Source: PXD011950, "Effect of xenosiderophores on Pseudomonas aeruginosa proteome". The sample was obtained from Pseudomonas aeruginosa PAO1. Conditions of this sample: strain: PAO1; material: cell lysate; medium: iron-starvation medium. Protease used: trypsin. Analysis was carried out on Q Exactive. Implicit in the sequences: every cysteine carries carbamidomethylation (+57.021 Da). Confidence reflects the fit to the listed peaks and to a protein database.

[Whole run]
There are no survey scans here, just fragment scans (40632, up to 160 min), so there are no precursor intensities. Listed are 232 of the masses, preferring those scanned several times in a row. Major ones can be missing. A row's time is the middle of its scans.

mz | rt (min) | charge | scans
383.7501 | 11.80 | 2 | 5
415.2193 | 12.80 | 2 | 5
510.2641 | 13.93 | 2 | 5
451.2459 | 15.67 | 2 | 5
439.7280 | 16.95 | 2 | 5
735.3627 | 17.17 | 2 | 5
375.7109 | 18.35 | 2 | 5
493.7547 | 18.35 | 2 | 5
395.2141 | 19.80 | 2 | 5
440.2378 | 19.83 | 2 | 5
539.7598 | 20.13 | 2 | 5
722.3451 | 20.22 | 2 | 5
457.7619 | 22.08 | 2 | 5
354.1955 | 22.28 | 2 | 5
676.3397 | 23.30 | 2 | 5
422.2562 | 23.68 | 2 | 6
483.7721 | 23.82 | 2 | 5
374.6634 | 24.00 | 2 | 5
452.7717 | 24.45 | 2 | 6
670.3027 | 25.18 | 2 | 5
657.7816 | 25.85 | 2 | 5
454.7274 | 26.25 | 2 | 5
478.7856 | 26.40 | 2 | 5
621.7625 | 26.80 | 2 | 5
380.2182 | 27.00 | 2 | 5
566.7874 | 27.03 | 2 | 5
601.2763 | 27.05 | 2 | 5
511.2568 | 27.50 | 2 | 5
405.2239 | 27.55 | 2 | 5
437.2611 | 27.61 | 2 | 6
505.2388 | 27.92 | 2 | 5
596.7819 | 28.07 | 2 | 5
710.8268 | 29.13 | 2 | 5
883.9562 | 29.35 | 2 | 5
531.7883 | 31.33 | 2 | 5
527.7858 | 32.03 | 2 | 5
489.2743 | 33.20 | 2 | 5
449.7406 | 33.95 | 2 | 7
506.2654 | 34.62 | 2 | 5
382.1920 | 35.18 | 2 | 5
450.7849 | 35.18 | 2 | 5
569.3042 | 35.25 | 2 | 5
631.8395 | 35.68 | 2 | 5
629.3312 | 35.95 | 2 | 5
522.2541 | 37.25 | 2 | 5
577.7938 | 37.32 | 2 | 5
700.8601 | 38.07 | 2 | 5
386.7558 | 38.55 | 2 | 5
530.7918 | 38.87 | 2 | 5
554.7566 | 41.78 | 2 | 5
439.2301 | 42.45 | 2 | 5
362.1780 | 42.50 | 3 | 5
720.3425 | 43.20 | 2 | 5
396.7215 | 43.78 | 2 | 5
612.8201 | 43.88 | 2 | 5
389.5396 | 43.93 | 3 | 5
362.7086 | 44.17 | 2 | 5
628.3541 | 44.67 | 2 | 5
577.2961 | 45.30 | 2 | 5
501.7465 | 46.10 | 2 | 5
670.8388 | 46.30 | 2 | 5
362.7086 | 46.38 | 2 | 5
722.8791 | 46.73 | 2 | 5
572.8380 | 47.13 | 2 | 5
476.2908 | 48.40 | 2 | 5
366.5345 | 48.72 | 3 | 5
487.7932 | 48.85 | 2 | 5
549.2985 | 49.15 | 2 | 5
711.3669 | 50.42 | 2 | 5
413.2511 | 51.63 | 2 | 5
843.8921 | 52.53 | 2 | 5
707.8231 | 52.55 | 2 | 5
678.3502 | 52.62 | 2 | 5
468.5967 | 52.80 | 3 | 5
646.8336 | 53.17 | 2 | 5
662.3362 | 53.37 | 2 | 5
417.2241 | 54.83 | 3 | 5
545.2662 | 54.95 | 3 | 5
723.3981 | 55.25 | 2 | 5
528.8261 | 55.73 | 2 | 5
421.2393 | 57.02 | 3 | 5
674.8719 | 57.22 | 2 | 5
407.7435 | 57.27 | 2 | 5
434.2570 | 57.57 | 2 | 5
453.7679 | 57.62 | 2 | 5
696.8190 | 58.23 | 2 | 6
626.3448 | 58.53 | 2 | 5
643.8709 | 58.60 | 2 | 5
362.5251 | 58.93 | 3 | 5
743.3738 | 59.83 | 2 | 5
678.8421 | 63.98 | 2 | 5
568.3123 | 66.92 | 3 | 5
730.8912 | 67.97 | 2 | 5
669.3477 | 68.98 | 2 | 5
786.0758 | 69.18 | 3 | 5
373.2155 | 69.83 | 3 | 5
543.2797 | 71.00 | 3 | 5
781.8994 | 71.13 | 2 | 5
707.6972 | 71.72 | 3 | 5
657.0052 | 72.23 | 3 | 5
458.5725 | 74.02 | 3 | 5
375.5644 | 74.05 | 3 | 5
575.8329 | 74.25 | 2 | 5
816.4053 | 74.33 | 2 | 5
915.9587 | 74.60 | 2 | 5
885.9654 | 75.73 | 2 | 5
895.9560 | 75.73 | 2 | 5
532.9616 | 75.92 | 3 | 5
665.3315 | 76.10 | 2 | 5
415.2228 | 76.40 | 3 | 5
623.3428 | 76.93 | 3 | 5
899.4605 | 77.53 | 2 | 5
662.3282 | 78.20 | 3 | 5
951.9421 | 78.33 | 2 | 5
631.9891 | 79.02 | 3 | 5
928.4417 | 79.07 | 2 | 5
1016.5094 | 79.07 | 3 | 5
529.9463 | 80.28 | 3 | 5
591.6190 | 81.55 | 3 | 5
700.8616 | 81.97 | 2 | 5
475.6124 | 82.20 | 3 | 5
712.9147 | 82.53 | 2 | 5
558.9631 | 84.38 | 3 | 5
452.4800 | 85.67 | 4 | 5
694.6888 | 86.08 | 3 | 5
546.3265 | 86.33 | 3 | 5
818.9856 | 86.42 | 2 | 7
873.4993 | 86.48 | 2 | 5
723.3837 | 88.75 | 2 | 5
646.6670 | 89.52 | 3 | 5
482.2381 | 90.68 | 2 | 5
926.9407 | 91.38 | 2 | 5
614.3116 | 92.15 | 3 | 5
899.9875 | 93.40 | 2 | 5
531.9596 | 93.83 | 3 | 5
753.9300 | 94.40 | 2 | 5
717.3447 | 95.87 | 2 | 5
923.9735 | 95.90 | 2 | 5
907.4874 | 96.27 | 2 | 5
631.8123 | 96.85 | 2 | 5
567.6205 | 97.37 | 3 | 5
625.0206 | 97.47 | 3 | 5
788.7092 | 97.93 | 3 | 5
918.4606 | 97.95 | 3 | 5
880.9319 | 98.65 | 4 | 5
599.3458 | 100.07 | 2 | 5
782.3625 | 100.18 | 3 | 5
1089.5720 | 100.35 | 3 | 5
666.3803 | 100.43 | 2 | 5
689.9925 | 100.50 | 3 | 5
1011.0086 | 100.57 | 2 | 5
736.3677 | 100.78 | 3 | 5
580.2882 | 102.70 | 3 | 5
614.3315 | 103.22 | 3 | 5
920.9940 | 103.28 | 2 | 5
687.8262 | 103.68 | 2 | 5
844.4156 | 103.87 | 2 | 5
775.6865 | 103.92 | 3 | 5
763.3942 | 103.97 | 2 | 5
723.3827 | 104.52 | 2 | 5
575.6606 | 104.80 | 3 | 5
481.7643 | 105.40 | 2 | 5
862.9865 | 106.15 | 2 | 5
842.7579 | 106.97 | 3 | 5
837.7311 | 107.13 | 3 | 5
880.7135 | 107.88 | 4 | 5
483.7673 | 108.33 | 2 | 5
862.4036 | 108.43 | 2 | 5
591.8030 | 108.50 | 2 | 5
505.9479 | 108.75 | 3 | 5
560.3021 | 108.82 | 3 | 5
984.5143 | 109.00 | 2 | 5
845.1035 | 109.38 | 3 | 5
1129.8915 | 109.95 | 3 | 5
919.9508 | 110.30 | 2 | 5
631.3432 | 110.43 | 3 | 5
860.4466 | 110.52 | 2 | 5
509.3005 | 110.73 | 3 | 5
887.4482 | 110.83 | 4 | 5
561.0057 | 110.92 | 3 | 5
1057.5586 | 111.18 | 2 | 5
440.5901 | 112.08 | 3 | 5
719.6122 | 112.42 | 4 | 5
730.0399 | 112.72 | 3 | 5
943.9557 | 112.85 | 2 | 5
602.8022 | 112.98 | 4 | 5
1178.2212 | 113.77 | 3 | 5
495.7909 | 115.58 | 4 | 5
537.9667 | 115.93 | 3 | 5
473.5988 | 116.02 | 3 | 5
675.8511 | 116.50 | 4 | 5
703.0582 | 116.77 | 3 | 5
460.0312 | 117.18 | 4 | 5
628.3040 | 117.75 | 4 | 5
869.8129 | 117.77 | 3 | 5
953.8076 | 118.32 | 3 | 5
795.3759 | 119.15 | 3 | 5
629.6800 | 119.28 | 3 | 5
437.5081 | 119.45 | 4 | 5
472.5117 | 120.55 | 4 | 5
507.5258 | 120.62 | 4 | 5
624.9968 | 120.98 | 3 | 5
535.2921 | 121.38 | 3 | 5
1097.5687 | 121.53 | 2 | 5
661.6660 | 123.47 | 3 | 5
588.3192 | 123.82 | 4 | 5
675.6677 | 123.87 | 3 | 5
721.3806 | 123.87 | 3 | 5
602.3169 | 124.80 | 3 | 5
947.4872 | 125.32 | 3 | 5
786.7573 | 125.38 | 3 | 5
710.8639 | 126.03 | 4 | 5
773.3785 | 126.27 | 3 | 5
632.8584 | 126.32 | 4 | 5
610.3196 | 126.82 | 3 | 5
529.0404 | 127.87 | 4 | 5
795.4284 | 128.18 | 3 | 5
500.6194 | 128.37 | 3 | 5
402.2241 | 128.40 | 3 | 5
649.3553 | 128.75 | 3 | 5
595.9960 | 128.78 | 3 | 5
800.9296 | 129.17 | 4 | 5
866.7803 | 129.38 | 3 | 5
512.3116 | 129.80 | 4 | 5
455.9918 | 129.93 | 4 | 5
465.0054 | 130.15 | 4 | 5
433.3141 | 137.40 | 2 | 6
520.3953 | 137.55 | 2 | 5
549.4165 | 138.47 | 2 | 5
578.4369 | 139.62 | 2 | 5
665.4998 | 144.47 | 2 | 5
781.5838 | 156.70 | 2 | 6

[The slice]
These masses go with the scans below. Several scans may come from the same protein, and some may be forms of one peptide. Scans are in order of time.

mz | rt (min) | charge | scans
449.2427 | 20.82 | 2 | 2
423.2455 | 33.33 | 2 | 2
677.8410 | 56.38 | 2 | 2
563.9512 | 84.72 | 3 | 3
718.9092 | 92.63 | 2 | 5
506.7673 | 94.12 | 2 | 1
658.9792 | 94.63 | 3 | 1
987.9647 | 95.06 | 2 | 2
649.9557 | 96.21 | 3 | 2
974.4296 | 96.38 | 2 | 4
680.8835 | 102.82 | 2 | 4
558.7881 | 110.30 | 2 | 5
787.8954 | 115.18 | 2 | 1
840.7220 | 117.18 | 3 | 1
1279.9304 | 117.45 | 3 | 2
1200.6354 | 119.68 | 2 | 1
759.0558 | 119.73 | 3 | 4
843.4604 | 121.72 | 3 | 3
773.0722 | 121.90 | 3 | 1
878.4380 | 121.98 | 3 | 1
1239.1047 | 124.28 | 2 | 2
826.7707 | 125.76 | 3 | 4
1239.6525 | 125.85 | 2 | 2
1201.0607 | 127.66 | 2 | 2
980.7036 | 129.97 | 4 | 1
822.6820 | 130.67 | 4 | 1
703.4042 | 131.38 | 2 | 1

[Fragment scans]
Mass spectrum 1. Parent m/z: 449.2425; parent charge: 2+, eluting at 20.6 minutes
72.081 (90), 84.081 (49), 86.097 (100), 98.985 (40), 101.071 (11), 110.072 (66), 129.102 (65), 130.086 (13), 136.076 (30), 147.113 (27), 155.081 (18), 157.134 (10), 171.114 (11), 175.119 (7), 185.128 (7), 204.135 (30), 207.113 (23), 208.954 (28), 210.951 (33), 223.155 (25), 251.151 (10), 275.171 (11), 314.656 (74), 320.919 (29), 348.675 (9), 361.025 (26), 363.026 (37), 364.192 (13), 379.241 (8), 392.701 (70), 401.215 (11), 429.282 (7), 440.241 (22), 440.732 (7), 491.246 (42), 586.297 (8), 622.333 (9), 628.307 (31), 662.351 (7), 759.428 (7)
Peptide matches: {"LGVHSEAGK": "99%"}
Source protein: Arginine deiminase (arcA, P13981)
Identified fragments: 72.081: immonium V | 84.081: immonium K-NH3 | 86.097: immonium L/I | 110.072: immonium H | 129.102: y1-H2O | 130.086: y1-NH3 | 147.113: y1 | 171.114: b2 | 204.135: y2 | 275.171: y3 | 314.656: y6²⁺ | 364.192: y7²⁺ | 392.701: y8²⁺ | 440.241: prec-H2O²⁺ | 440.732: prec-NH3²⁺ | 491.246: y5 | 628.307: y6

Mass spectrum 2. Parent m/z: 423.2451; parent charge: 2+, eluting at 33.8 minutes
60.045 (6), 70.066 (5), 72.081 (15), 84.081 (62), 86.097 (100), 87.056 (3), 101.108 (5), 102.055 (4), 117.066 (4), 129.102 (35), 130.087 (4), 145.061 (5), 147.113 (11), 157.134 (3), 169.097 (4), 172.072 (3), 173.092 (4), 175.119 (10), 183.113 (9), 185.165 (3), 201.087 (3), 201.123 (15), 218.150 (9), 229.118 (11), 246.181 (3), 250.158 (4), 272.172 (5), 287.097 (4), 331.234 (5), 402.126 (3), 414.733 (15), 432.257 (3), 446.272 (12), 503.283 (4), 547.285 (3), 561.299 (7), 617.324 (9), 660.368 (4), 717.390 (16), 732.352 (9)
Peptide matches: {"KGVDSLAR": "90%"}
Source protein: Probable amidotransferase (PA1742, Q9I2Z5)
Identified fragments: 60.045: immonium S | 72.081: immonium V | 84.081: immonium K-NH3 | 86.097: immonium L/I | 101.108: a1 | 169.097: b2-NH3 | 175.119: y1 | 183.113: internal-SL-H2O | 201.123: internal-SL | 414.733: prec-NH3²⁺ | 446.272: y4 | 561.299: y5 | 660.368: y6 | 717.390: y7

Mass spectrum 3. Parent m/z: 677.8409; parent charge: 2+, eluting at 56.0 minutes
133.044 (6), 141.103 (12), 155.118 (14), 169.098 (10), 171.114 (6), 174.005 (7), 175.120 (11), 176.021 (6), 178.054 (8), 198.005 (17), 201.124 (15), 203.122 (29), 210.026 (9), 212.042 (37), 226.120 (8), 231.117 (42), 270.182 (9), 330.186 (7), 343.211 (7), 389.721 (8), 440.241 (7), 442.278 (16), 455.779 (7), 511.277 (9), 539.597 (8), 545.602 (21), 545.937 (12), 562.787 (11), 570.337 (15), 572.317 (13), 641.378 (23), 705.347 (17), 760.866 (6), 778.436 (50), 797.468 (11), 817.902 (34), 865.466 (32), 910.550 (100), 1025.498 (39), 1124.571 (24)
Peptide matches: {"VMVCSPGLAHQR": "99%"}
Source protein: Arginine deiminase (arcA, P13981)
Identified fragments: 133.044: immonium C(cam) | 175.120: y1 | 203.122: a2 | 231.117: b2 | 330.186: b3 | 389.721: y7²⁺ | 440.241: y3 | 511.277: y4 | 562.787: y10²⁺ | 778.436: y7 | 865.466: y8 | 1025.498: y9 | 1124.571: y10

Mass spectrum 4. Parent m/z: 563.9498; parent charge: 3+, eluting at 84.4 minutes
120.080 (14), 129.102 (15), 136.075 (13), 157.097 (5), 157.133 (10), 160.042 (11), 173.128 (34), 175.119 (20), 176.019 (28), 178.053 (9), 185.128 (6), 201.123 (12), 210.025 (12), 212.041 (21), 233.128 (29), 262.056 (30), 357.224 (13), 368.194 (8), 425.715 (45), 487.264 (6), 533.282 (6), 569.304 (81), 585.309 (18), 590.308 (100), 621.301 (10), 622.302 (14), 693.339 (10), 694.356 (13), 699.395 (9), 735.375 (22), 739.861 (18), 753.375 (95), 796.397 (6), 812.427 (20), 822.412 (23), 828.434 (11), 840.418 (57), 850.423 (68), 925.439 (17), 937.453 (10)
Peptide matches: {"SLRPDPSSPYGMNIR": "99%"}
Source protein: Arginine deiminase (arcA, P13981)
Identified fragments: 136.075: immonium Y | 173.128: a2 | 175.119: y1 | 201.123: b2 | 357.224: b3 | 368.194: b7-H2O²⁺ | 425.715: y7²⁺ | 533.282: y4 | 569.304: b5 | 590.308: y5 | 735.375: b7-H2O | 812.427: a8 | 822.412: b8-H2O | 840.418: b8 | 850.423: y7 | 937.453: y8

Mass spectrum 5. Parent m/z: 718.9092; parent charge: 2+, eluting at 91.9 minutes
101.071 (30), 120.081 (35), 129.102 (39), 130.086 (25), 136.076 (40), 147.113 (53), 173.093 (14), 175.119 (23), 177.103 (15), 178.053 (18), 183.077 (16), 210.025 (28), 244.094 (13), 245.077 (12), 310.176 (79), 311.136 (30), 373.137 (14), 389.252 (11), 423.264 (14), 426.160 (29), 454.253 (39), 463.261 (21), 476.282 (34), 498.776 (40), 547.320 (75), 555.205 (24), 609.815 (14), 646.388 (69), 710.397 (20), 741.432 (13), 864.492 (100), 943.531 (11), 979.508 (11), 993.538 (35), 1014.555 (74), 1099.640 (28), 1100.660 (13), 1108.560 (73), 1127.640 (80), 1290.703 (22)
Peptide matches: {"RQETLLTTAIYK": "90%"}
Source protein: Arginine deiminase (arcA, P13981)
Identified fragments: 101.071: immonium Q | 129.102: y1-H2O | 130.086: y1-NH3 | 136.076: immonium Y | 147.113: y1 | 310.176: y2 | 423.264: y3 | 463.261: b8-H2O²⁺ | 498.776: b9-H2O²⁺ | 710.397: prec-NH3²⁺ | 741.432: b6 | 1014.555: b9 | 1099.640: a10 | 1127.640: b10 | 1290.703: b11
Probable co-eluting peptide: EAQDEFAVASLTR/2 at m/z 718.85, with 175.119: y1 | 389.252: y3 | 476.282: y4 | 547.320: y5 | 646.388: y6 | 864.492: y8 | 993.538: y9 | 1108.560: y10

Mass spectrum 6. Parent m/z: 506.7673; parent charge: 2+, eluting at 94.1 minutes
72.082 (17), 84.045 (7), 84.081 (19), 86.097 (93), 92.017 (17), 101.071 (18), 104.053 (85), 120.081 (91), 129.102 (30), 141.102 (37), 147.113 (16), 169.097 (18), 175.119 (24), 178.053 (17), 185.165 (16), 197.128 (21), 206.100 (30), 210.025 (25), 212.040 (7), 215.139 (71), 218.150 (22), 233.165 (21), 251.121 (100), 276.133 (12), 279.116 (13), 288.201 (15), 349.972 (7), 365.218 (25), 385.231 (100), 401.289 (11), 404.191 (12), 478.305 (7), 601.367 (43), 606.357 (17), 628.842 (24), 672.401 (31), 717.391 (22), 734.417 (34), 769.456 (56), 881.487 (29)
Peptide matches: {"MFQQLFAK": "99%"}
Source protein: Probable amidotransferase (PA1742, Q9I2Z5)
Identified fragments: 84.045: immonium Q-NH3 | 84.081: immonium K-NH3 | 86.097: immonium L/I | 101.071: immonium Q | 104.053: immonium M | 120.081: immonium F | 129.102: y1-H2O | 147.113: y1 | 218.150: y2 | 251.121: a2 | 276.133: internal-FQ | 279.116: b2 | 365.218: y3 | 404.191: internal-FQQ | 478.305: y4 | 606.357: y5 | 717.391: y6-NH3 | 734.417: y6 | 881.487: y7

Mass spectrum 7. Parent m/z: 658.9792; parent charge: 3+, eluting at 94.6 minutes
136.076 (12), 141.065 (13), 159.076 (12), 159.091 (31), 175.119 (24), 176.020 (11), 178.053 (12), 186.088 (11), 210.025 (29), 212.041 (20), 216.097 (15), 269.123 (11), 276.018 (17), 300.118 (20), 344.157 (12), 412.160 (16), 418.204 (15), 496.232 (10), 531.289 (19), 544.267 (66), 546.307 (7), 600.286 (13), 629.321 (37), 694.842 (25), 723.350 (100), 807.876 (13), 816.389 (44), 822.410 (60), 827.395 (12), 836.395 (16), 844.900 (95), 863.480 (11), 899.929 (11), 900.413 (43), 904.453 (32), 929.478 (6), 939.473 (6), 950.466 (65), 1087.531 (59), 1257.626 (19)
Peptide matches: {"ASQGWGMGIHQYQLNER": "99%"}
Source protein: Probable amidotransferase (PA1742, Q9I2Z5)
Identified fragments: 136.076: immonium Y | 141.065: b2-H2O | 159.076: b2 | 159.091: immonium W | 175.119: y1 | 186.088: internal-QG | 216.097: internal-SQ | 269.123: b3-H2O | 344.157: b4 | 418.204: y3 | 531.289: y4 | 544.267: y8²⁺ | 629.321: y10²⁺ | 694.842: y11²⁺ | 723.350: y12²⁺ | 807.876: y13-NH3²⁺ | 816.389: y13²⁺ | 822.410: y6 | 836.395: b15²⁺ | 844.900: y14²⁺ | 899.929: y15-H2O²⁺ | 900.413: y15-NH3²⁺ | 950.466: y7 | 1087.531: y8 | 1257.626: y10

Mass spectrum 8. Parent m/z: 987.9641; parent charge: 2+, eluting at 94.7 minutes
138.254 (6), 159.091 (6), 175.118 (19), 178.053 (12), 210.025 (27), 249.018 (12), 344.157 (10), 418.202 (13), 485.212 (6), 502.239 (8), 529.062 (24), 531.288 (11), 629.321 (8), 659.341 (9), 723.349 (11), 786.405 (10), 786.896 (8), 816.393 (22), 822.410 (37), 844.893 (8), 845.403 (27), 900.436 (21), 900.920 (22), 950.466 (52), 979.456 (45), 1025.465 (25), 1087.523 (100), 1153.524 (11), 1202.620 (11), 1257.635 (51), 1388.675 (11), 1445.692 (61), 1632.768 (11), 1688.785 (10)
The same neutral mass as scan 7, at another charge and at about the same time. Recurring here: that scan's y6, y7, y8, y10, y10²⁺, y12²⁺, y13²⁺ and y14²⁺.
Peptide matches: {"ASQGWGMGIHQYQLNER": "99%"}
Source protein: Probable amidotransferase (PA1742, Q9I2Z5)
Identified fragments: 159.091: immonium W | 175.118: y1 | 344.157: b4 | 418.202: y3 | 531.288: y4 | 629.321: y10²⁺ | 659.341: y5 | 723.349: y12²⁺ | 816.393: y13²⁺ | 822.410: y6 | 844.893: y14²⁺ | 900.920: b16²⁺ | 950.466: y7 | 979.456: prec-NH3²⁺ | 1025.465: b10 | 1087.523: y8 | 1153.524: b11 | 1257.635: y10 | 1388.675: y11 | 1445.692: y12 | 1688.785: y14

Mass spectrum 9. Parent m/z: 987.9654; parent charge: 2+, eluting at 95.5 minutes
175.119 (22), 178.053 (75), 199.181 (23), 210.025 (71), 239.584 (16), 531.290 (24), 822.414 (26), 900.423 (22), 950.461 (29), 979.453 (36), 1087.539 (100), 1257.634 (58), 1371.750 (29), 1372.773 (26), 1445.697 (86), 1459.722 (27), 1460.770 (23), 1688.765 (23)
The same neutral mass as scan 7, in a different charge state. Shared peaks include that scan's y1, y4, y6, y7, y8 and y10.
Peptide matches: {"ASQGWGMGIHQYQLNER": "99%"}
Source protein: Probable amidotransferase (PA1742, Q9I2Z5)
Identified fragments: 175.119: y1 | 531.290: y4 | 822.414: y6 | 900.423: y15-NH3²⁺ | 950.461: y7 | 979.453: prec-NH3²⁺ | 1087.539: y8 | 1257.634: y10 | 1445.697: y12

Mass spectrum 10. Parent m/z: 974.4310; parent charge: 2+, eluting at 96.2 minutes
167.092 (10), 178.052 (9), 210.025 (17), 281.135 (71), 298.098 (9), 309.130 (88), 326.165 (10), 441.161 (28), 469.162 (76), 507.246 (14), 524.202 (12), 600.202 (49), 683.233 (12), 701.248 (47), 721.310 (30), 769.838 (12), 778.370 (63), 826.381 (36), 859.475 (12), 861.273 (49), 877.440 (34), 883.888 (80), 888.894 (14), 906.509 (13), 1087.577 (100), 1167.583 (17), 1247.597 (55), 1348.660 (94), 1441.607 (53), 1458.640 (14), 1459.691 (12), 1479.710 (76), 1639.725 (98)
Peptide matches: {"GGGHCMTCPIVRDPIDY": "99%"}
Source protein: Arginine deiminase (arcA, P13981)
Identified fragments: 281.135: a4 | 298.098: internal-HC | 309.130: b4 | 469.162: b5 | 507.246: y4 | 600.202: b6 | 683.233: b7-H2O | 701.248: b7 | 721.310: b13²⁺ | 769.838: b14²⁺ | 778.370: y6 | 826.381: b15²⁺ | 861.273: b8 | 877.440: y7 | 883.888: b16²⁺ | 888.894: y14²⁺ | 1087.577: y9 | 1247.597: y10 | 1348.660: y11 | 1441.607: b13 | 1479.710: y12 | 1639.725: y13

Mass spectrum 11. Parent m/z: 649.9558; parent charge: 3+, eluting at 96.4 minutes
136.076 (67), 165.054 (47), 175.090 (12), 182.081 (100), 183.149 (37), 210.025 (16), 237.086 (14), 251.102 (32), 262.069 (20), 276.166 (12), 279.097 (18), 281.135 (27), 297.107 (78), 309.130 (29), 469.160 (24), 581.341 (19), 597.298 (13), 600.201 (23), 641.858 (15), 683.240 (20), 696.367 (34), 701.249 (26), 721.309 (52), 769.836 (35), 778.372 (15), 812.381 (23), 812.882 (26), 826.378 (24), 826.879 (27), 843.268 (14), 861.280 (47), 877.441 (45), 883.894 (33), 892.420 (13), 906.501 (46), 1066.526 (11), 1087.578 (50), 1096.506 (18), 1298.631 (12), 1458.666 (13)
Same neutral mass as scan 10, at another charge and at about the same time. Recurring here: that scan's b8, b13²⁺, b14²⁺, b15²⁺, b16²⁺, y6, y7 and y9.
Peptide matches: {"GGGHCMTCPIVRDPIDY": "99%"}
Source protein: Arginine deiminase (arcA, P13981)
Identified fragments: 136.076: immonium Y | 182.081: y1 | 279.097: y2-H2O | 281.135: a4 | 297.107: y2 | 309.130: b4 | 469.160: b5 | 581.341: internal-PIVRD | 600.201: b6 | 683.240: b7-H2O | 701.249: b7 | 721.309: b13²⁺ | 769.836: b14²⁺ | 778.372: y6 | 826.378: b15²⁺ | 826.879: b15²⁺ M+1 | 843.268: b8-H2O | 861.280: b8 | 877.441: y7 | 883.894: b16²⁺ | 1087.578: y9

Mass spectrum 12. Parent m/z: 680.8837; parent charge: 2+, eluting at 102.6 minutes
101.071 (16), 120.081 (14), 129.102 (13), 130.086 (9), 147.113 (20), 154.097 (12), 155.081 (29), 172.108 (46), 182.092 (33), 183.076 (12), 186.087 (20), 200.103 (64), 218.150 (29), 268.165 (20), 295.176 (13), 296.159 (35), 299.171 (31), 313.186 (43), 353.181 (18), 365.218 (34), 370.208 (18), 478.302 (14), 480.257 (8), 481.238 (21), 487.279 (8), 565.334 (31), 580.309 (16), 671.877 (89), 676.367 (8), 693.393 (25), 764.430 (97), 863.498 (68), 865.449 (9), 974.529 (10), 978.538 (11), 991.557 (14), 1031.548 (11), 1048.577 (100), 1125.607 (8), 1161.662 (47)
Peptide matches: {"QAIGQVAQSLFAK": "99%"}
Source protein: Arginine deiminase (arcA, P13981)
Identified fragments: 101.071: a1 | 120.081: immonium F | 129.102: y1-H2O | 130.086: y1-NH3 | 147.113: y1 | 172.108: a2 | 182.092: b2-H2O | 183.076: b2-NH3 | 186.087: internal-GQ | 200.103: b2 | 218.150: y2 | 295.176: b3-H2O | 296.159: b3-NH3 | 299.171: internal-IGQ | 313.186: b3 | 353.181: b4-NH3 | 365.218: y3 | 370.208: b4 | 478.302: y4 | 480.257: b5-H2O | 481.238: b5-NH3 | 487.279: y9-H2O²⁺ | 565.334: y5 | 580.309: b6-NH3 | 671.877: prec-H2O²⁺ | 676.367: y6-NH3 | 693.393: y6 | 764.430: y7 | 863.498: y8 | 865.449: b9-H2O | 974.529: y9-NH3 | 978.538: b10-H2O | 991.557: y9 | 1031.548: y10-NH3 | 1048.577: y10 | 1125.607: b11-H2O | 1161.662: y11

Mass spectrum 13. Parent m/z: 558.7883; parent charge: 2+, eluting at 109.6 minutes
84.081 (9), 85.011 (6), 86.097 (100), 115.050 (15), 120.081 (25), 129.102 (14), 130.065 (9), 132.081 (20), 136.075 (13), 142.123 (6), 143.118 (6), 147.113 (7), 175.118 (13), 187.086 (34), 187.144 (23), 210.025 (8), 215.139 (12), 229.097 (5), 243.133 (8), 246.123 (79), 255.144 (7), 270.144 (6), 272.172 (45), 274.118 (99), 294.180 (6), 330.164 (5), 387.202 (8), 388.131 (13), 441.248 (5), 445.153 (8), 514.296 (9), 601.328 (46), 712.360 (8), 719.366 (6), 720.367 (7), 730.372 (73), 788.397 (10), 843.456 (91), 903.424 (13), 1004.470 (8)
Peptide matches: {"SWLESLEPR": "99%"}
Source protein: Arginine deiminase (arcA, P13981)
Identified fragments: 86.097: immonium L/I | 175.118: y1 | 215.139: internal-LE-CO | 243.133: internal-LE | 246.123: a2 | 255.144: y2-NH3 | 272.172: y2 | 274.118: b2 | 330.164: internal-LES | 387.202: b3 | 514.296: y4 | 601.328: y5 | 712.360: y6-H2O | 730.372: y6 | 843.456: y7

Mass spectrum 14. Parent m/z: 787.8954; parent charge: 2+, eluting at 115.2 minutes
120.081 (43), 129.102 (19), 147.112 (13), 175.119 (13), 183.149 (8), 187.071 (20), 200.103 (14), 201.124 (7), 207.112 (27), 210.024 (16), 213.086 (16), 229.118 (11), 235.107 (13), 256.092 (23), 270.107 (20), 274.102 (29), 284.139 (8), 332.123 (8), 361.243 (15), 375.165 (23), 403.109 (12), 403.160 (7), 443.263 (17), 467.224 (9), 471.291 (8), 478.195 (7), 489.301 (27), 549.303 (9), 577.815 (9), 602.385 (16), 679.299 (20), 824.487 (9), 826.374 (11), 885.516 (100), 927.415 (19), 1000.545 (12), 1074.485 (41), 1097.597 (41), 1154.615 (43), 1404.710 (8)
Peptide matches: {"ADSFGPDPWIQTLK": "99%"}
Source protein: Probable amidotransferase (PA1742, Q9I2Z5)
Identified fragments: 120.081: immonium F | 129.102: y1-H2O | 147.112: y1 | 187.071: b2 | 207.112: internal-SF-CO | 213.086: internal-PD | 235.107: internal-SF | 256.092: b3-H2O | 270.107: internal-GPD | 274.102: b3 | 284.139: internal-PW | 361.243: y3 | 403.160: b4-H2O | 443.263: y7²⁺ | 471.291: y4-H2O | 478.195: b5 | 489.301: y4 | 549.303: y9²⁺ | 577.815: y10²⁺ | 602.385: y5 | 885.516: y7 | 1000.545: y8 | 1097.597: y9 | 1154.615: y10

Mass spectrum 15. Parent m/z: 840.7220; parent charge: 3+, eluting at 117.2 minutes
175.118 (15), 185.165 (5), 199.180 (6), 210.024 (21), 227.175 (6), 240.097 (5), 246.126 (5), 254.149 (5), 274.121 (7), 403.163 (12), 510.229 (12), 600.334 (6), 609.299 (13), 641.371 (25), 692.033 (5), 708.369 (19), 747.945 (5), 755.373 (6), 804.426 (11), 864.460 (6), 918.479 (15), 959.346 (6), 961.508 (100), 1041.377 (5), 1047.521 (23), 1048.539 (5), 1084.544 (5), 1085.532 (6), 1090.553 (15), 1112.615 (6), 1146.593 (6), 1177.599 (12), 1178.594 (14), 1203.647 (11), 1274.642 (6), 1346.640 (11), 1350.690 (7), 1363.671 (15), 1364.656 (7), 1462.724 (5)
Peptide matches: {"EQWDDGNNVVCLEPGVVVGYDR": "99%"}
Source protein: Arginine deiminase (arcA, P13981)
Identified fragments: 175.118: y1 | 240.097: b2-H2O | 246.126: internal-CL-CO | 254.149: internal-PGV | 274.121: internal-CL | 403.163: internal-CLE | 510.229: y4 | 609.299: y5 | 708.369: y6 | 864.460: y8 | 959.346: b8 | 961.508: y9 | 1041.377: b9-NH3 | 1090.553: y10 | 1203.647: y11 | 1346.640: y12-NH3 | 1363.671: y12 | 1462.724: y13

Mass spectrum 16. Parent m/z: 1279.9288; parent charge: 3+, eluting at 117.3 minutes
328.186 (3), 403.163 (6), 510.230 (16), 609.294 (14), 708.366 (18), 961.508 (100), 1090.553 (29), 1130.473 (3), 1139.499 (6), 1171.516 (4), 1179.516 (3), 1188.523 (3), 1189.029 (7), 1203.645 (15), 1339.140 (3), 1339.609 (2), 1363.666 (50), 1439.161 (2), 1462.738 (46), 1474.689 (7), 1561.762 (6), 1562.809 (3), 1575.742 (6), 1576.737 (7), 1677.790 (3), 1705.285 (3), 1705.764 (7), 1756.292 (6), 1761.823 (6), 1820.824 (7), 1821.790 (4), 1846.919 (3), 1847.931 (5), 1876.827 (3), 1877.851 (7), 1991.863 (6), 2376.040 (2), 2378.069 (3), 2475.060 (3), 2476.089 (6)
Relative to scan 15, this peptide measures about 1317.62 Da heavier. Recurring here: that scan's y4, y5, y6, y9, y10, y11, y12 and y13.
Peptide matches: {"VVETGGNSFAAEREQWDDGNNVVCLEPGVVVGYDR": "90%"}
Source protein: Arginine deiminase (arcA, P13981)
Identified fragments: 328.186: b3 | 403.163: internal-CLE | 510.230: y4 | 609.294: y5 | 708.366: y6 | 961.508: y9 | 1090.553: y10 | 1130.473: b21-NH3²⁺ | 1179.516: b22-H2O²⁺ | 1188.523: b22²⁺ | 1189.029: b22²⁺ M+1 | 1203.645: y11 | 1363.666: y12 | 1439.161: b26²⁺ | 1462.738: y13 | 1575.742: b15 | 1576.737: b15 M+1 | 1705.285: y31²⁺ | 1761.823: b16 | 1846.919: y17 | 1847.931: y17 M+1 | 1876.827: b17 | 1991.863: b18 | 2376.040: b22

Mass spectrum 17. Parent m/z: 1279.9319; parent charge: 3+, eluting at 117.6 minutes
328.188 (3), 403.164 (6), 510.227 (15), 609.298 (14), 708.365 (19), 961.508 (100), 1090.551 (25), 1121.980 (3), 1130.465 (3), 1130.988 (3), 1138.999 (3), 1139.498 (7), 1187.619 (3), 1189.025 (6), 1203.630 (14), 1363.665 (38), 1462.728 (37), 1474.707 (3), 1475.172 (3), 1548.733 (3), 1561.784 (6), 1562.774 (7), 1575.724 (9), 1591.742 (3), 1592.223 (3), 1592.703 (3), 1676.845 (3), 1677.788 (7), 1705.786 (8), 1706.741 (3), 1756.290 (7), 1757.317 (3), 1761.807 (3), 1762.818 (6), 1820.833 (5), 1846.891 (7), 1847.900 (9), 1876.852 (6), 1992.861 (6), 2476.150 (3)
Same precursor as scan 16 and at about the same time. Shared peaks include that scan's y5, y6, y9, y10, y11, y12, y13 and y17.
Peptide matches: {"VVETGGNSFAAEREQWDDGNNVVCLEPGVVVGYDR": "90%"}
Source protein: Arginine deiminase (arcA, P13981)
Identified fragments: 328.188: b3 | 403.164: internal-CLE | 510.227: y4 | 609.298: y5 | 708.365: y6 | 961.508: y9 | 1090.551: y10 | 1130.465: b21-NH3²⁺ | 1138.999: b21²⁺ | 1139.498: b21²⁺ M+1 | 1203.630: y11 | 1363.665: y12 | 1462.728: y13 | 1561.784: y14 | 1562.774: y14 M+1 | 1575.724: b15 | 1761.807: b16 | 1762.818: b16 M+1 | 1846.891: y17 | 1847.900: y17 M+1 | 1876.852: b17

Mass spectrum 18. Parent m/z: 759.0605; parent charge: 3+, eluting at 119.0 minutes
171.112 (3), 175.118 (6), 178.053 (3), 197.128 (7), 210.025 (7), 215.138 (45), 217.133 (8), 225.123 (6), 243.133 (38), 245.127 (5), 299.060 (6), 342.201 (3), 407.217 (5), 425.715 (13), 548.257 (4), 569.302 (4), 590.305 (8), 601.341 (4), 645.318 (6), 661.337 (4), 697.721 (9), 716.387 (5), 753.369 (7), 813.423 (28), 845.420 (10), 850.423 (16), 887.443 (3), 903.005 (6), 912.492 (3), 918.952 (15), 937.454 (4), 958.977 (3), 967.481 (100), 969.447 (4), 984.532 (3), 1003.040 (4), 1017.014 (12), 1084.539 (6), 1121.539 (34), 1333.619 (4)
Relative to scan 4, the neutral mass is about 585.33 Da heavier. Recurring here: scan 4's y1, y5, y7, y7²⁺ and y8.
Peptide matches: {"EIVPFSLRPDPSSPYGMNIR": "90%"}
Source protein: Arginine deiminase (arcA, P13981)
Identified fragments: 175.118: y1 | 197.128: internal-VP | 215.138: a2 | 217.133: internal-PF-CO | 225.123: b2-H2O | 243.133: b2 | 245.127: internal-PF | 342.201: b3 | 425.715: y7²⁺ | 569.302: b10-NH3²⁺ | 590.305: y5 | 601.341: internal-PFSLR | 661.337: b12-NH3²⁺ | 753.369: y6 | 845.420: y15²⁺ | 850.423: y7 | 918.952: y16²⁺ | 937.454: y8 | 967.481: y17²⁺ | 1017.014: y18²⁺ | 1121.539: y10 | 1333.619: y12

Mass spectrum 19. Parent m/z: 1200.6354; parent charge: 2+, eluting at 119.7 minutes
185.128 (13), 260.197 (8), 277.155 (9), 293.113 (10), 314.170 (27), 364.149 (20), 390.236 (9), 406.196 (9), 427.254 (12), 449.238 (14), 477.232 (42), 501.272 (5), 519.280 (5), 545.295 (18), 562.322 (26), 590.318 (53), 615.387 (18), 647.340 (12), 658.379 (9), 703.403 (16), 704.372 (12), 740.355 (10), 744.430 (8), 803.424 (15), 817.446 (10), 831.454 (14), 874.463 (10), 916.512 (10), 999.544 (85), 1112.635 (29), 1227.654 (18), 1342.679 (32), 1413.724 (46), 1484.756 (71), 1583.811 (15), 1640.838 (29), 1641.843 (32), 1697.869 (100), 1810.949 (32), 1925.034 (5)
Peptide matches: {"LAEYLIGGVAADDLPASEGANILK": "99%"}
Source protein: Arginine deiminase (arcA, P13981)
Identified fragments: 185.128: b2 | 260.197: y2 | 277.155: internal-YL | 293.113: internal-EY | 314.170: b3 | 364.149: internal-AEY | 390.236: internal-YLI | 406.196: internal-EYL | 449.238: a4 | 477.232: b4 | 519.280: internal-EYLI | 562.322: a5 | 590.318: b5 | 615.387: y6 | 703.403: b6 | 744.430: y7 | 817.446: b8 | 831.454: y8 | 916.512: b9 | 999.544: y10 | 1112.635: y11 | 1227.654: y12 | 1342.679: y13 | 1413.724: y14 | 1484.756: y15 | 1583.811: y16 | 1640.838: y17 | 1641.843: y17 M+1 | 1697.869: y18 | 1810.949: y19

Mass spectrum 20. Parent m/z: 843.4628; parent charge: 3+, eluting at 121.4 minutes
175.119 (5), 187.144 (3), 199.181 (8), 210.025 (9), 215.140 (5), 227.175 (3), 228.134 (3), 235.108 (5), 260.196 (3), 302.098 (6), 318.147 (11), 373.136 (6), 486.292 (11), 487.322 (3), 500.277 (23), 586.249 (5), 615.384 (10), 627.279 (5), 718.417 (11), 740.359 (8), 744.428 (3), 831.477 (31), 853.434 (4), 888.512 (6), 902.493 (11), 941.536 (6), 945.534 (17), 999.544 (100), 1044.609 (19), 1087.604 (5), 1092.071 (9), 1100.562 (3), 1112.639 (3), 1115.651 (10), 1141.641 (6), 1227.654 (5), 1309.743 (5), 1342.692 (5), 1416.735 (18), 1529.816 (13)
Compared with scan 19, the neutral mass is about 128.11 Da heavier. Shared peaks include that scan's y2, y6, y7, y10, y11, y12 and y13. Shifted by that mass: that scan's b5 to 718.417 (b6 here), b9 to 1044.609 (b10 here).
Peptide matches: {"KLAEYLIGGVAADDLPASEGANILK": "99%"}
Source protein: Arginine deiminase (arcA, P13981)
Identified fragments: 187.144: y3²⁺ | 199.181: internal-LI-CO | 227.175: internal-LI | 228.134: internal-NI | 260.196: y2 | 302.098: internal-ADD | 373.136: internal-AADD | 487.322: y4 | 500.277: y10²⁺ | 615.384: y6 | 718.417: b6 | 744.428: y7 | 888.512: b8 | 902.493: y9 | 945.534: b9 | 999.544: y10 | 1044.609: b10 | 1112.639: y11 | 1115.651: b11 | 1227.654: y12 | 1342.692: y13 | 1416.735: b14 | 1529.816: b15

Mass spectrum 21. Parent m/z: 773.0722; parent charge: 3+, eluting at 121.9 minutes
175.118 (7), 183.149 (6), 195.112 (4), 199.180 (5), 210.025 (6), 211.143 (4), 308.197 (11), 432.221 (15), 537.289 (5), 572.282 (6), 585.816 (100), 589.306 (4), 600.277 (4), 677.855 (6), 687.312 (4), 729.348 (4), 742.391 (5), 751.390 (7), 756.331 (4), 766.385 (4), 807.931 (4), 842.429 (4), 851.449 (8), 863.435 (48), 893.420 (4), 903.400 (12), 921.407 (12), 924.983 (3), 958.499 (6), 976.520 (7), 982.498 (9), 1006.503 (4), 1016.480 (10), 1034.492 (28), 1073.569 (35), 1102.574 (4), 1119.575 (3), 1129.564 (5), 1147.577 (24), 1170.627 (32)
Peptide matches: {"EYLGHSSFLLPPLPNTQFTR": "99%"}
Source protein: Arginine deiminase (arcA, P13981)
Identified fragments: 175.118: y1 | 183.149: internal-LP-CO | 195.112: internal-PP | 211.143: internal-LP | 308.197: internal-LPP | 432.221: y7²⁺ | 537.289: y9²⁺ | 572.282: a5 | 585.816: y10²⁺ | 600.277: b5 | 687.312: b6 | 756.331: b7-H2O | 766.385: y6 | 863.435: y7 | 903.400: b8-H2O | 921.407: b8 | 958.499: y8-H2O | 976.520: y8 | 1006.503: a9 | 1016.480: b9-H2O | 1034.492: b9 | 1073.569: y9 | 1119.575: a10 | 1129.564: b10-H2O | 1147.577: b10 | 1170.627: y10

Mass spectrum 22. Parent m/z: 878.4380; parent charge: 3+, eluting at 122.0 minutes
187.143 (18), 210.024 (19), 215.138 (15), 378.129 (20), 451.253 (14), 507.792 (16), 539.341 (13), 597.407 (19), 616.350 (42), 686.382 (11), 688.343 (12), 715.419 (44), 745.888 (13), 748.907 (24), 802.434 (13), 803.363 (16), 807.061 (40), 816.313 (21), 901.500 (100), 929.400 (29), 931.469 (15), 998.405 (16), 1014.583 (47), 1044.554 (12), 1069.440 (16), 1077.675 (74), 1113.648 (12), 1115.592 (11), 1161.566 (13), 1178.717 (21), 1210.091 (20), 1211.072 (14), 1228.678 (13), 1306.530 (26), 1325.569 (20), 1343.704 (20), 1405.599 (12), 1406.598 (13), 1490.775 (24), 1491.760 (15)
Peptide matches: {"LTPSNCDELLFDDVIWVNQAKR": "99%"}
Source protein: Arginine deiminase (arcA, P13981)
Identified fragments: 187.143: a2 | 215.138: b2 | 378.129: internal-FDD | 451.253: y7²⁺ | 507.792: y8²⁺ | 616.350: y5 | 715.419: y6 | 745.888: y12²⁺ | 802.434: y13²⁺ | 807.061: y20³⁺ | 901.500: y7 | 1014.583: y8 | 1113.648: y9 | 1161.566: y19²⁺ | 1210.091: y20²⁺ | 1228.678: y10 | 1343.704: y11 | 1490.775: y12

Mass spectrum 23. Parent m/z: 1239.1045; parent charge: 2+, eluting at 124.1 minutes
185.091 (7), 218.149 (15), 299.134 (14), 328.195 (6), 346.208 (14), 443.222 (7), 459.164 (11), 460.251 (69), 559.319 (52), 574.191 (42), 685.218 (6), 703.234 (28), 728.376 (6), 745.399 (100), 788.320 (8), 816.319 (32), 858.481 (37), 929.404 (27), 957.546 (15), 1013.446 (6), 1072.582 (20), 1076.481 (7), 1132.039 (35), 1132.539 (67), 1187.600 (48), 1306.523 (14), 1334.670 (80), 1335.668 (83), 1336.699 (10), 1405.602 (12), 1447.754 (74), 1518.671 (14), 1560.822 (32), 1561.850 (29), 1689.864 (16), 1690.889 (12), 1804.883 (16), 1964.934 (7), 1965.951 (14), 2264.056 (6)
Compared with scan 22, this peptide measures about 156.10 Da lighter. Shifted by that mass: that scan's y5 to 460.251 (y4 here), y6 to 559.319 (y5 here), y7 to 745.399 (y6 here), y8 to 858.481 (y7 here), y9 to 957.546 (y8 here).
Peptide matches: {"LTPSNCDELLFDDVIWVNQAK": "99%"}
Source protein: Arginine deiminase (arcA, P13981)
Identified fragments: 185.091: internal-PS | 218.149: y2 | 299.134: internal-PSN | 328.195: y3-H2O | 346.208: y3 | 443.222: y4-NH3 | 459.164: internal-PSNC | 460.251: y4 | 559.319: y5 | 574.191: internal-PSNCD | 703.234: internal-PSNCDE | 728.376: y6-NH3 | 745.399: y6 | 788.320: b7 | 858.481: y7 | 957.546: y8 | 1072.582: y9 | 1132.039: y19²⁺ | 1132.539: y19²⁺ M+1 | 1187.600: y10 | 1334.670: y11 | 1335.668: y11 M+1 | 1447.754: y12 | 1689.864: y14 | 1964.934: y16 | 1965.951: y16 M+1

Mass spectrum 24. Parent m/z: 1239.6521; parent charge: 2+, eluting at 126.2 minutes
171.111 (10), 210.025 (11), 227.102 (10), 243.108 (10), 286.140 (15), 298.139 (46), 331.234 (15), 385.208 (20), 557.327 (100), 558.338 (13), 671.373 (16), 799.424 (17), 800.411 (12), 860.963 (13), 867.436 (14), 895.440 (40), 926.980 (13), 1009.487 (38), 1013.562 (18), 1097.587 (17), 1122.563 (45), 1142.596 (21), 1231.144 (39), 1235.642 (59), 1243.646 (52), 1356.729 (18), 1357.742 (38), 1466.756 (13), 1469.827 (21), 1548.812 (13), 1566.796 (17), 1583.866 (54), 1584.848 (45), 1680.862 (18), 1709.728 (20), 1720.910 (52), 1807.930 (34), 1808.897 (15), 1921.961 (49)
Peptide matches: {"GIDVLEMHNLLTETIQNPEALK": "99%"}
Source protein: Arginine deiminase (arcA, P13981)
Identified fragments: 171.111: b2 | 227.102: internal-PE | 243.108: internal-QN | 286.140: b3 | 298.139: internal-PEA | 331.234: y3 | 385.208: b4 | 557.327: y5 | 671.373: y6 | 799.424: y7 | 860.963: y15²⁺ | 867.436: a8 | 895.440: b8 | 1009.487: b9 | 1013.562: y9 | 1122.563: b10 | 1142.596: y10 | 1231.144: prec-NH3²⁺ | 1235.642: b11 | 1243.646: y11 | 1356.729: y12 | 1469.827: y13 | 1566.796: b14 | 1583.866: y14 | 1720.910: y15 | 1807.930: b16 | 1921.961: b17

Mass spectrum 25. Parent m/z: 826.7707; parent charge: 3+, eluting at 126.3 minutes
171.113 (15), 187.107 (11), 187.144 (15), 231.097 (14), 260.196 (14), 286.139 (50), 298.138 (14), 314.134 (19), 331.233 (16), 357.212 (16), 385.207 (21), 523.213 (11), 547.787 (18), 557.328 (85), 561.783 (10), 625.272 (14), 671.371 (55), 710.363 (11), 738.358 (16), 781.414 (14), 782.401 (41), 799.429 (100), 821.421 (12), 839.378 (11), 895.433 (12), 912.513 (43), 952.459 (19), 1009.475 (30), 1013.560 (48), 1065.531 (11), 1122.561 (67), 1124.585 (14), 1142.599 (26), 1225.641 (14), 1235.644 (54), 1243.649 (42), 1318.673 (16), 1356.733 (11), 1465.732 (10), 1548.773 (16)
Same neutral mass as scan 24, in a different charge state and at about the same time. The peaks in common include that scan's y3, y5, y6, y7, y9, y10, y11 and y12.
Peptide matches: {"GIDVLEMHNLLTETIQNPEALK": "99%"}
Source protein: Arginine deiminase (arcA, P13981)
Identified fragments: 171.113: b2 | 231.097: internal-TE | 260.196: y2 | 286.139: b3 | 298.138: internal-PEA | 331.233: y3 | 357.212: a4 | 385.207: b4 | 557.328: y5 | 561.783: b10²⁺ | 671.371: y6 | 781.414: y7-H2O | 782.401: y7-NH3 | 799.429: y7 | 895.433: b8 | 912.513: y8 | 1009.475: b9 | 1013.560: y9 | 1065.531: b19-H2O²⁺ | 1122.561: b10 | 1124.585: y10-H2O | 1142.599: y10 | 1225.641: y11-H2O | 1235.644: b11 | 1243.649: y11 | 1318.673: b12-H2O | 1356.733: y12 | 1465.732: b13 | 1548.773: b14-H2O

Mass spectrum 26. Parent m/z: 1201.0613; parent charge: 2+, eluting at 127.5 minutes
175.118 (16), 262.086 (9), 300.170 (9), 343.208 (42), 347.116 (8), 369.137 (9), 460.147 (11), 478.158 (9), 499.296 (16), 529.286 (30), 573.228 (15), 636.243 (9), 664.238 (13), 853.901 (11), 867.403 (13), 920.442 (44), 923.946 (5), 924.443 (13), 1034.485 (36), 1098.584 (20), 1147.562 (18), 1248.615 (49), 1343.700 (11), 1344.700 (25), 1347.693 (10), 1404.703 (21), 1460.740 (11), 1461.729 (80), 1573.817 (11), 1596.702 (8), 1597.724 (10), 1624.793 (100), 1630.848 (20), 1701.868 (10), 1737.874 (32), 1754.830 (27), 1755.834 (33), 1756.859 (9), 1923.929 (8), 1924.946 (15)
Peptide matches: {"DTTCWIYGGVTLNPMYWPAR": "99%"}
Source protein: Arginine deiminase (arcA, P13981)
Identified fragments: 175.118: y1 | 262.086: internal-TC | 300.170: internal-WI | 343.208: y3 | 347.116: internal-CW | 460.147: b4-H2O | 478.158: b4 | 529.286: y4 | 636.243: a5 | 664.238: b5 | 920.442: y7 | 1034.485: y8 | 1147.562: y9 | 1248.615: y10 | 1347.693: y11 | 1404.703: y12 | 1461.729: y13 | 1624.793: y14 | 1737.874: y15

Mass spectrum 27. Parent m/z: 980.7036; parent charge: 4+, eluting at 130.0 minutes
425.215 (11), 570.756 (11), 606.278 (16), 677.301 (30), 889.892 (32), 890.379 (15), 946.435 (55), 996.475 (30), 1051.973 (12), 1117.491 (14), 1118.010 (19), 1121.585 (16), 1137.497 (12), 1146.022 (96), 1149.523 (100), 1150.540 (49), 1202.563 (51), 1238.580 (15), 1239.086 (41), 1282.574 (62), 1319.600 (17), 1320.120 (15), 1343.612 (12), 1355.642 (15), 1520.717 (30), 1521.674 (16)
Peptide matches: {"VIASSDFCPYAAYAIGDQVLCFQGHPEFVHDYSR": "90%"}
Source protein: Probable amidotransferase (PA1742, Q9I2Z5)
Identified fragments: 425.215: y3 | 677.301: y5 | 889.892: y14²⁺ | 946.435: y15²⁺ | 1137.497: y19-NH3²⁺ | 1146.022: y19²⁺ | 1149.523: y9 | 1202.563: y20²⁺ | 1282.574: b12 | 1319.600: y22²⁺ | 1343.612: y11 | 1520.717: y26²⁺

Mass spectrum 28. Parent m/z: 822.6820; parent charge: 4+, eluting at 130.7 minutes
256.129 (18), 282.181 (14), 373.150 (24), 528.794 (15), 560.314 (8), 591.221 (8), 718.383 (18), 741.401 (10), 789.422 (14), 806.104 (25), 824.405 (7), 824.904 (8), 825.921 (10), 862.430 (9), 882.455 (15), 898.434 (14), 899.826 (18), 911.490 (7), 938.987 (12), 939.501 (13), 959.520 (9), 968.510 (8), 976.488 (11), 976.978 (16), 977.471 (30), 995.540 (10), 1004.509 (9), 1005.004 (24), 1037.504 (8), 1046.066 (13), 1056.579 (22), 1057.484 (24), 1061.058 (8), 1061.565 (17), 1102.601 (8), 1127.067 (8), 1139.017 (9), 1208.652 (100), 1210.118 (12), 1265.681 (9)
Peptide matches: {"ADWMSPALPDLTLLISHQDQVTRLPENAR": "90%"}
Source protein: Probable amidotransferase (PA1742, Q9I2Z5)
Identified fragments: 256.129: internal-SPA | 282.181: internal-PAL | 373.150: b3 | 591.221: b5 | 806.104: y21³⁺ | 825.921: y14²⁺ | 882.455: y15²⁺ | 899.826: y24³⁺ | 938.987: y16²⁺ | 939.501: y8-NH3 | 995.540: y17²⁺ | 1046.066: y18²⁺ | 1102.601: y19²⁺ | 1208.652: y21²⁺

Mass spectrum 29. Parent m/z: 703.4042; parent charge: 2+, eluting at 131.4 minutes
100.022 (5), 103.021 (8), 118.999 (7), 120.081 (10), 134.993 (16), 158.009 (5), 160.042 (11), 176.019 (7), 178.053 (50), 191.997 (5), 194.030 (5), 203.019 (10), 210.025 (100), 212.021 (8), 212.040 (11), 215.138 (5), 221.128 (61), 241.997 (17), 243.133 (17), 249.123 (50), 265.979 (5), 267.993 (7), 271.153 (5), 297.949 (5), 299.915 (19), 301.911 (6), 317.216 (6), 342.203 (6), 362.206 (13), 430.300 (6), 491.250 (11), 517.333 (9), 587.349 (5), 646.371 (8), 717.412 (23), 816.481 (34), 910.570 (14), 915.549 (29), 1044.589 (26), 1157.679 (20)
Peptide matches: {"TFLEVVAESLGLK": "99%"}
Source protein: Arginine deiminase (arcA, P13981)
Identified fragments: 120.081: immonium F | 215.138: internal-LE-CO | 221.128: a2 | 243.133: internal-LE | 249.123: b2 | 317.216: y3 | 342.203: internal-LEV | 362.206: b3 | 430.300: y4 | 491.250: b4 | 517.333: y5 | 646.371: y6 | 717.412: y7 | 816.481: y8 | 915.549: y9 | 1044.589: y10 | 1157.679: y11

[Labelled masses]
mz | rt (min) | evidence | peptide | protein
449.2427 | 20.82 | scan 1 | LGVHSEAGK | arcA
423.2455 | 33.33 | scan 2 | KGVDSLAR | Probable amidotransferase (Q9I2Z5)
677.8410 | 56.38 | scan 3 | VMVCSPGLAHQR | arcA
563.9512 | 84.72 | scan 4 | SLRPDPSSPYGMNIR | arcA
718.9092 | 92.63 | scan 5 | RQETLLTTAIYK | arcA
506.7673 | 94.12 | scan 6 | MFQQLFAK | Probable amidotransferase (Q9I2Z5)
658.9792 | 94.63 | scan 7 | ASQGWGMGIHQYQLNER | Probable amidotransferase (Q9I2Z5)
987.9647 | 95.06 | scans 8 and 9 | ASQGWGMGIHQYQLNER | Probable amidotransferase (Q9I2Z5)
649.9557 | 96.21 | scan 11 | GGGHCMTCPIVRDPIDY | arcA
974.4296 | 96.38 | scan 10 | GGGHCMTCPIVRDPIDY | arcA
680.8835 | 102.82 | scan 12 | QAIGQVAQSLFAK | arcA
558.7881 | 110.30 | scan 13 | SWLESLEPR | arcA
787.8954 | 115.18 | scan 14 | ADSFGPDPWIQTLK | Probable amidotransferase (Q9I2Z5)
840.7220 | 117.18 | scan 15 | EQWDDGNNVVCLEPGVVVGYDR | arcA
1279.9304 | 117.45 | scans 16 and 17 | VVETGGNSFAAEREQWDDGNNVVCLEPGVVVGYDR | arcA
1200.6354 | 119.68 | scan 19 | LAEYLIGGVAADDLPASEGANILK | arcA
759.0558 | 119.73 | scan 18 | EIVPFSLRPDPSSPYGMNIR | arcA
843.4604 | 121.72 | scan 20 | KLAEYLIGGVAADDLPASEGANILK | arcA
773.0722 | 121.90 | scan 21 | EYLGHSSFLLPPLPNTQFTR | arcA
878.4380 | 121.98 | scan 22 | LTPSNCDELLFDDVIWVNQAKR | arcA
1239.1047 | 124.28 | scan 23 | LTPSNCDELLFDDVIWVNQAK | arcA
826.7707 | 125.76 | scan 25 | GIDVLEMHNLLTETIQNPEALK | arcA
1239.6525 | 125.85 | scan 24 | GIDVLEMHNLLTETIQNPEALK | arcA
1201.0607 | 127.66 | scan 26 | DTTCWIYGGVTLNPMYWPAR | arcA
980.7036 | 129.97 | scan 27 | VIASSDFCPYAAYAIGDQVLCFQGHPEFVHDYSR | Probable amidotransferase (Q9I2Z5)
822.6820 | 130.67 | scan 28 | ADWMSPALPDLTLLISHQDQVTRLPENAR | Probable amidotransferase (Q9I2Z5)
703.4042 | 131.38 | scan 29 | TFLEVVAESLGLK | arcA

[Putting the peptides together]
- Scans 1, 3, 4, 5, 10, 11, 12, 13, 15, 16, 17, 18, 19, 20, 21, 22, 23, 24, 25, 26 and 29: 18 peptides of Arginine deiminase (arcA, P13981). These scans cover residues 8-16, 20-53, 66-87, 109-142, 146-197, 247-259, 300-319, 324-336, 340-374 and 402-418 of its 418 residues.
- Scans 2, 6, 7, 8, 9, 14, 27 and 28: 6 peptides of Probable amidotransferase (PA1742, Q9I2Z5). These scans cover residues 27-34, 68-81, 115-194 and 211-218 of its 240 residues.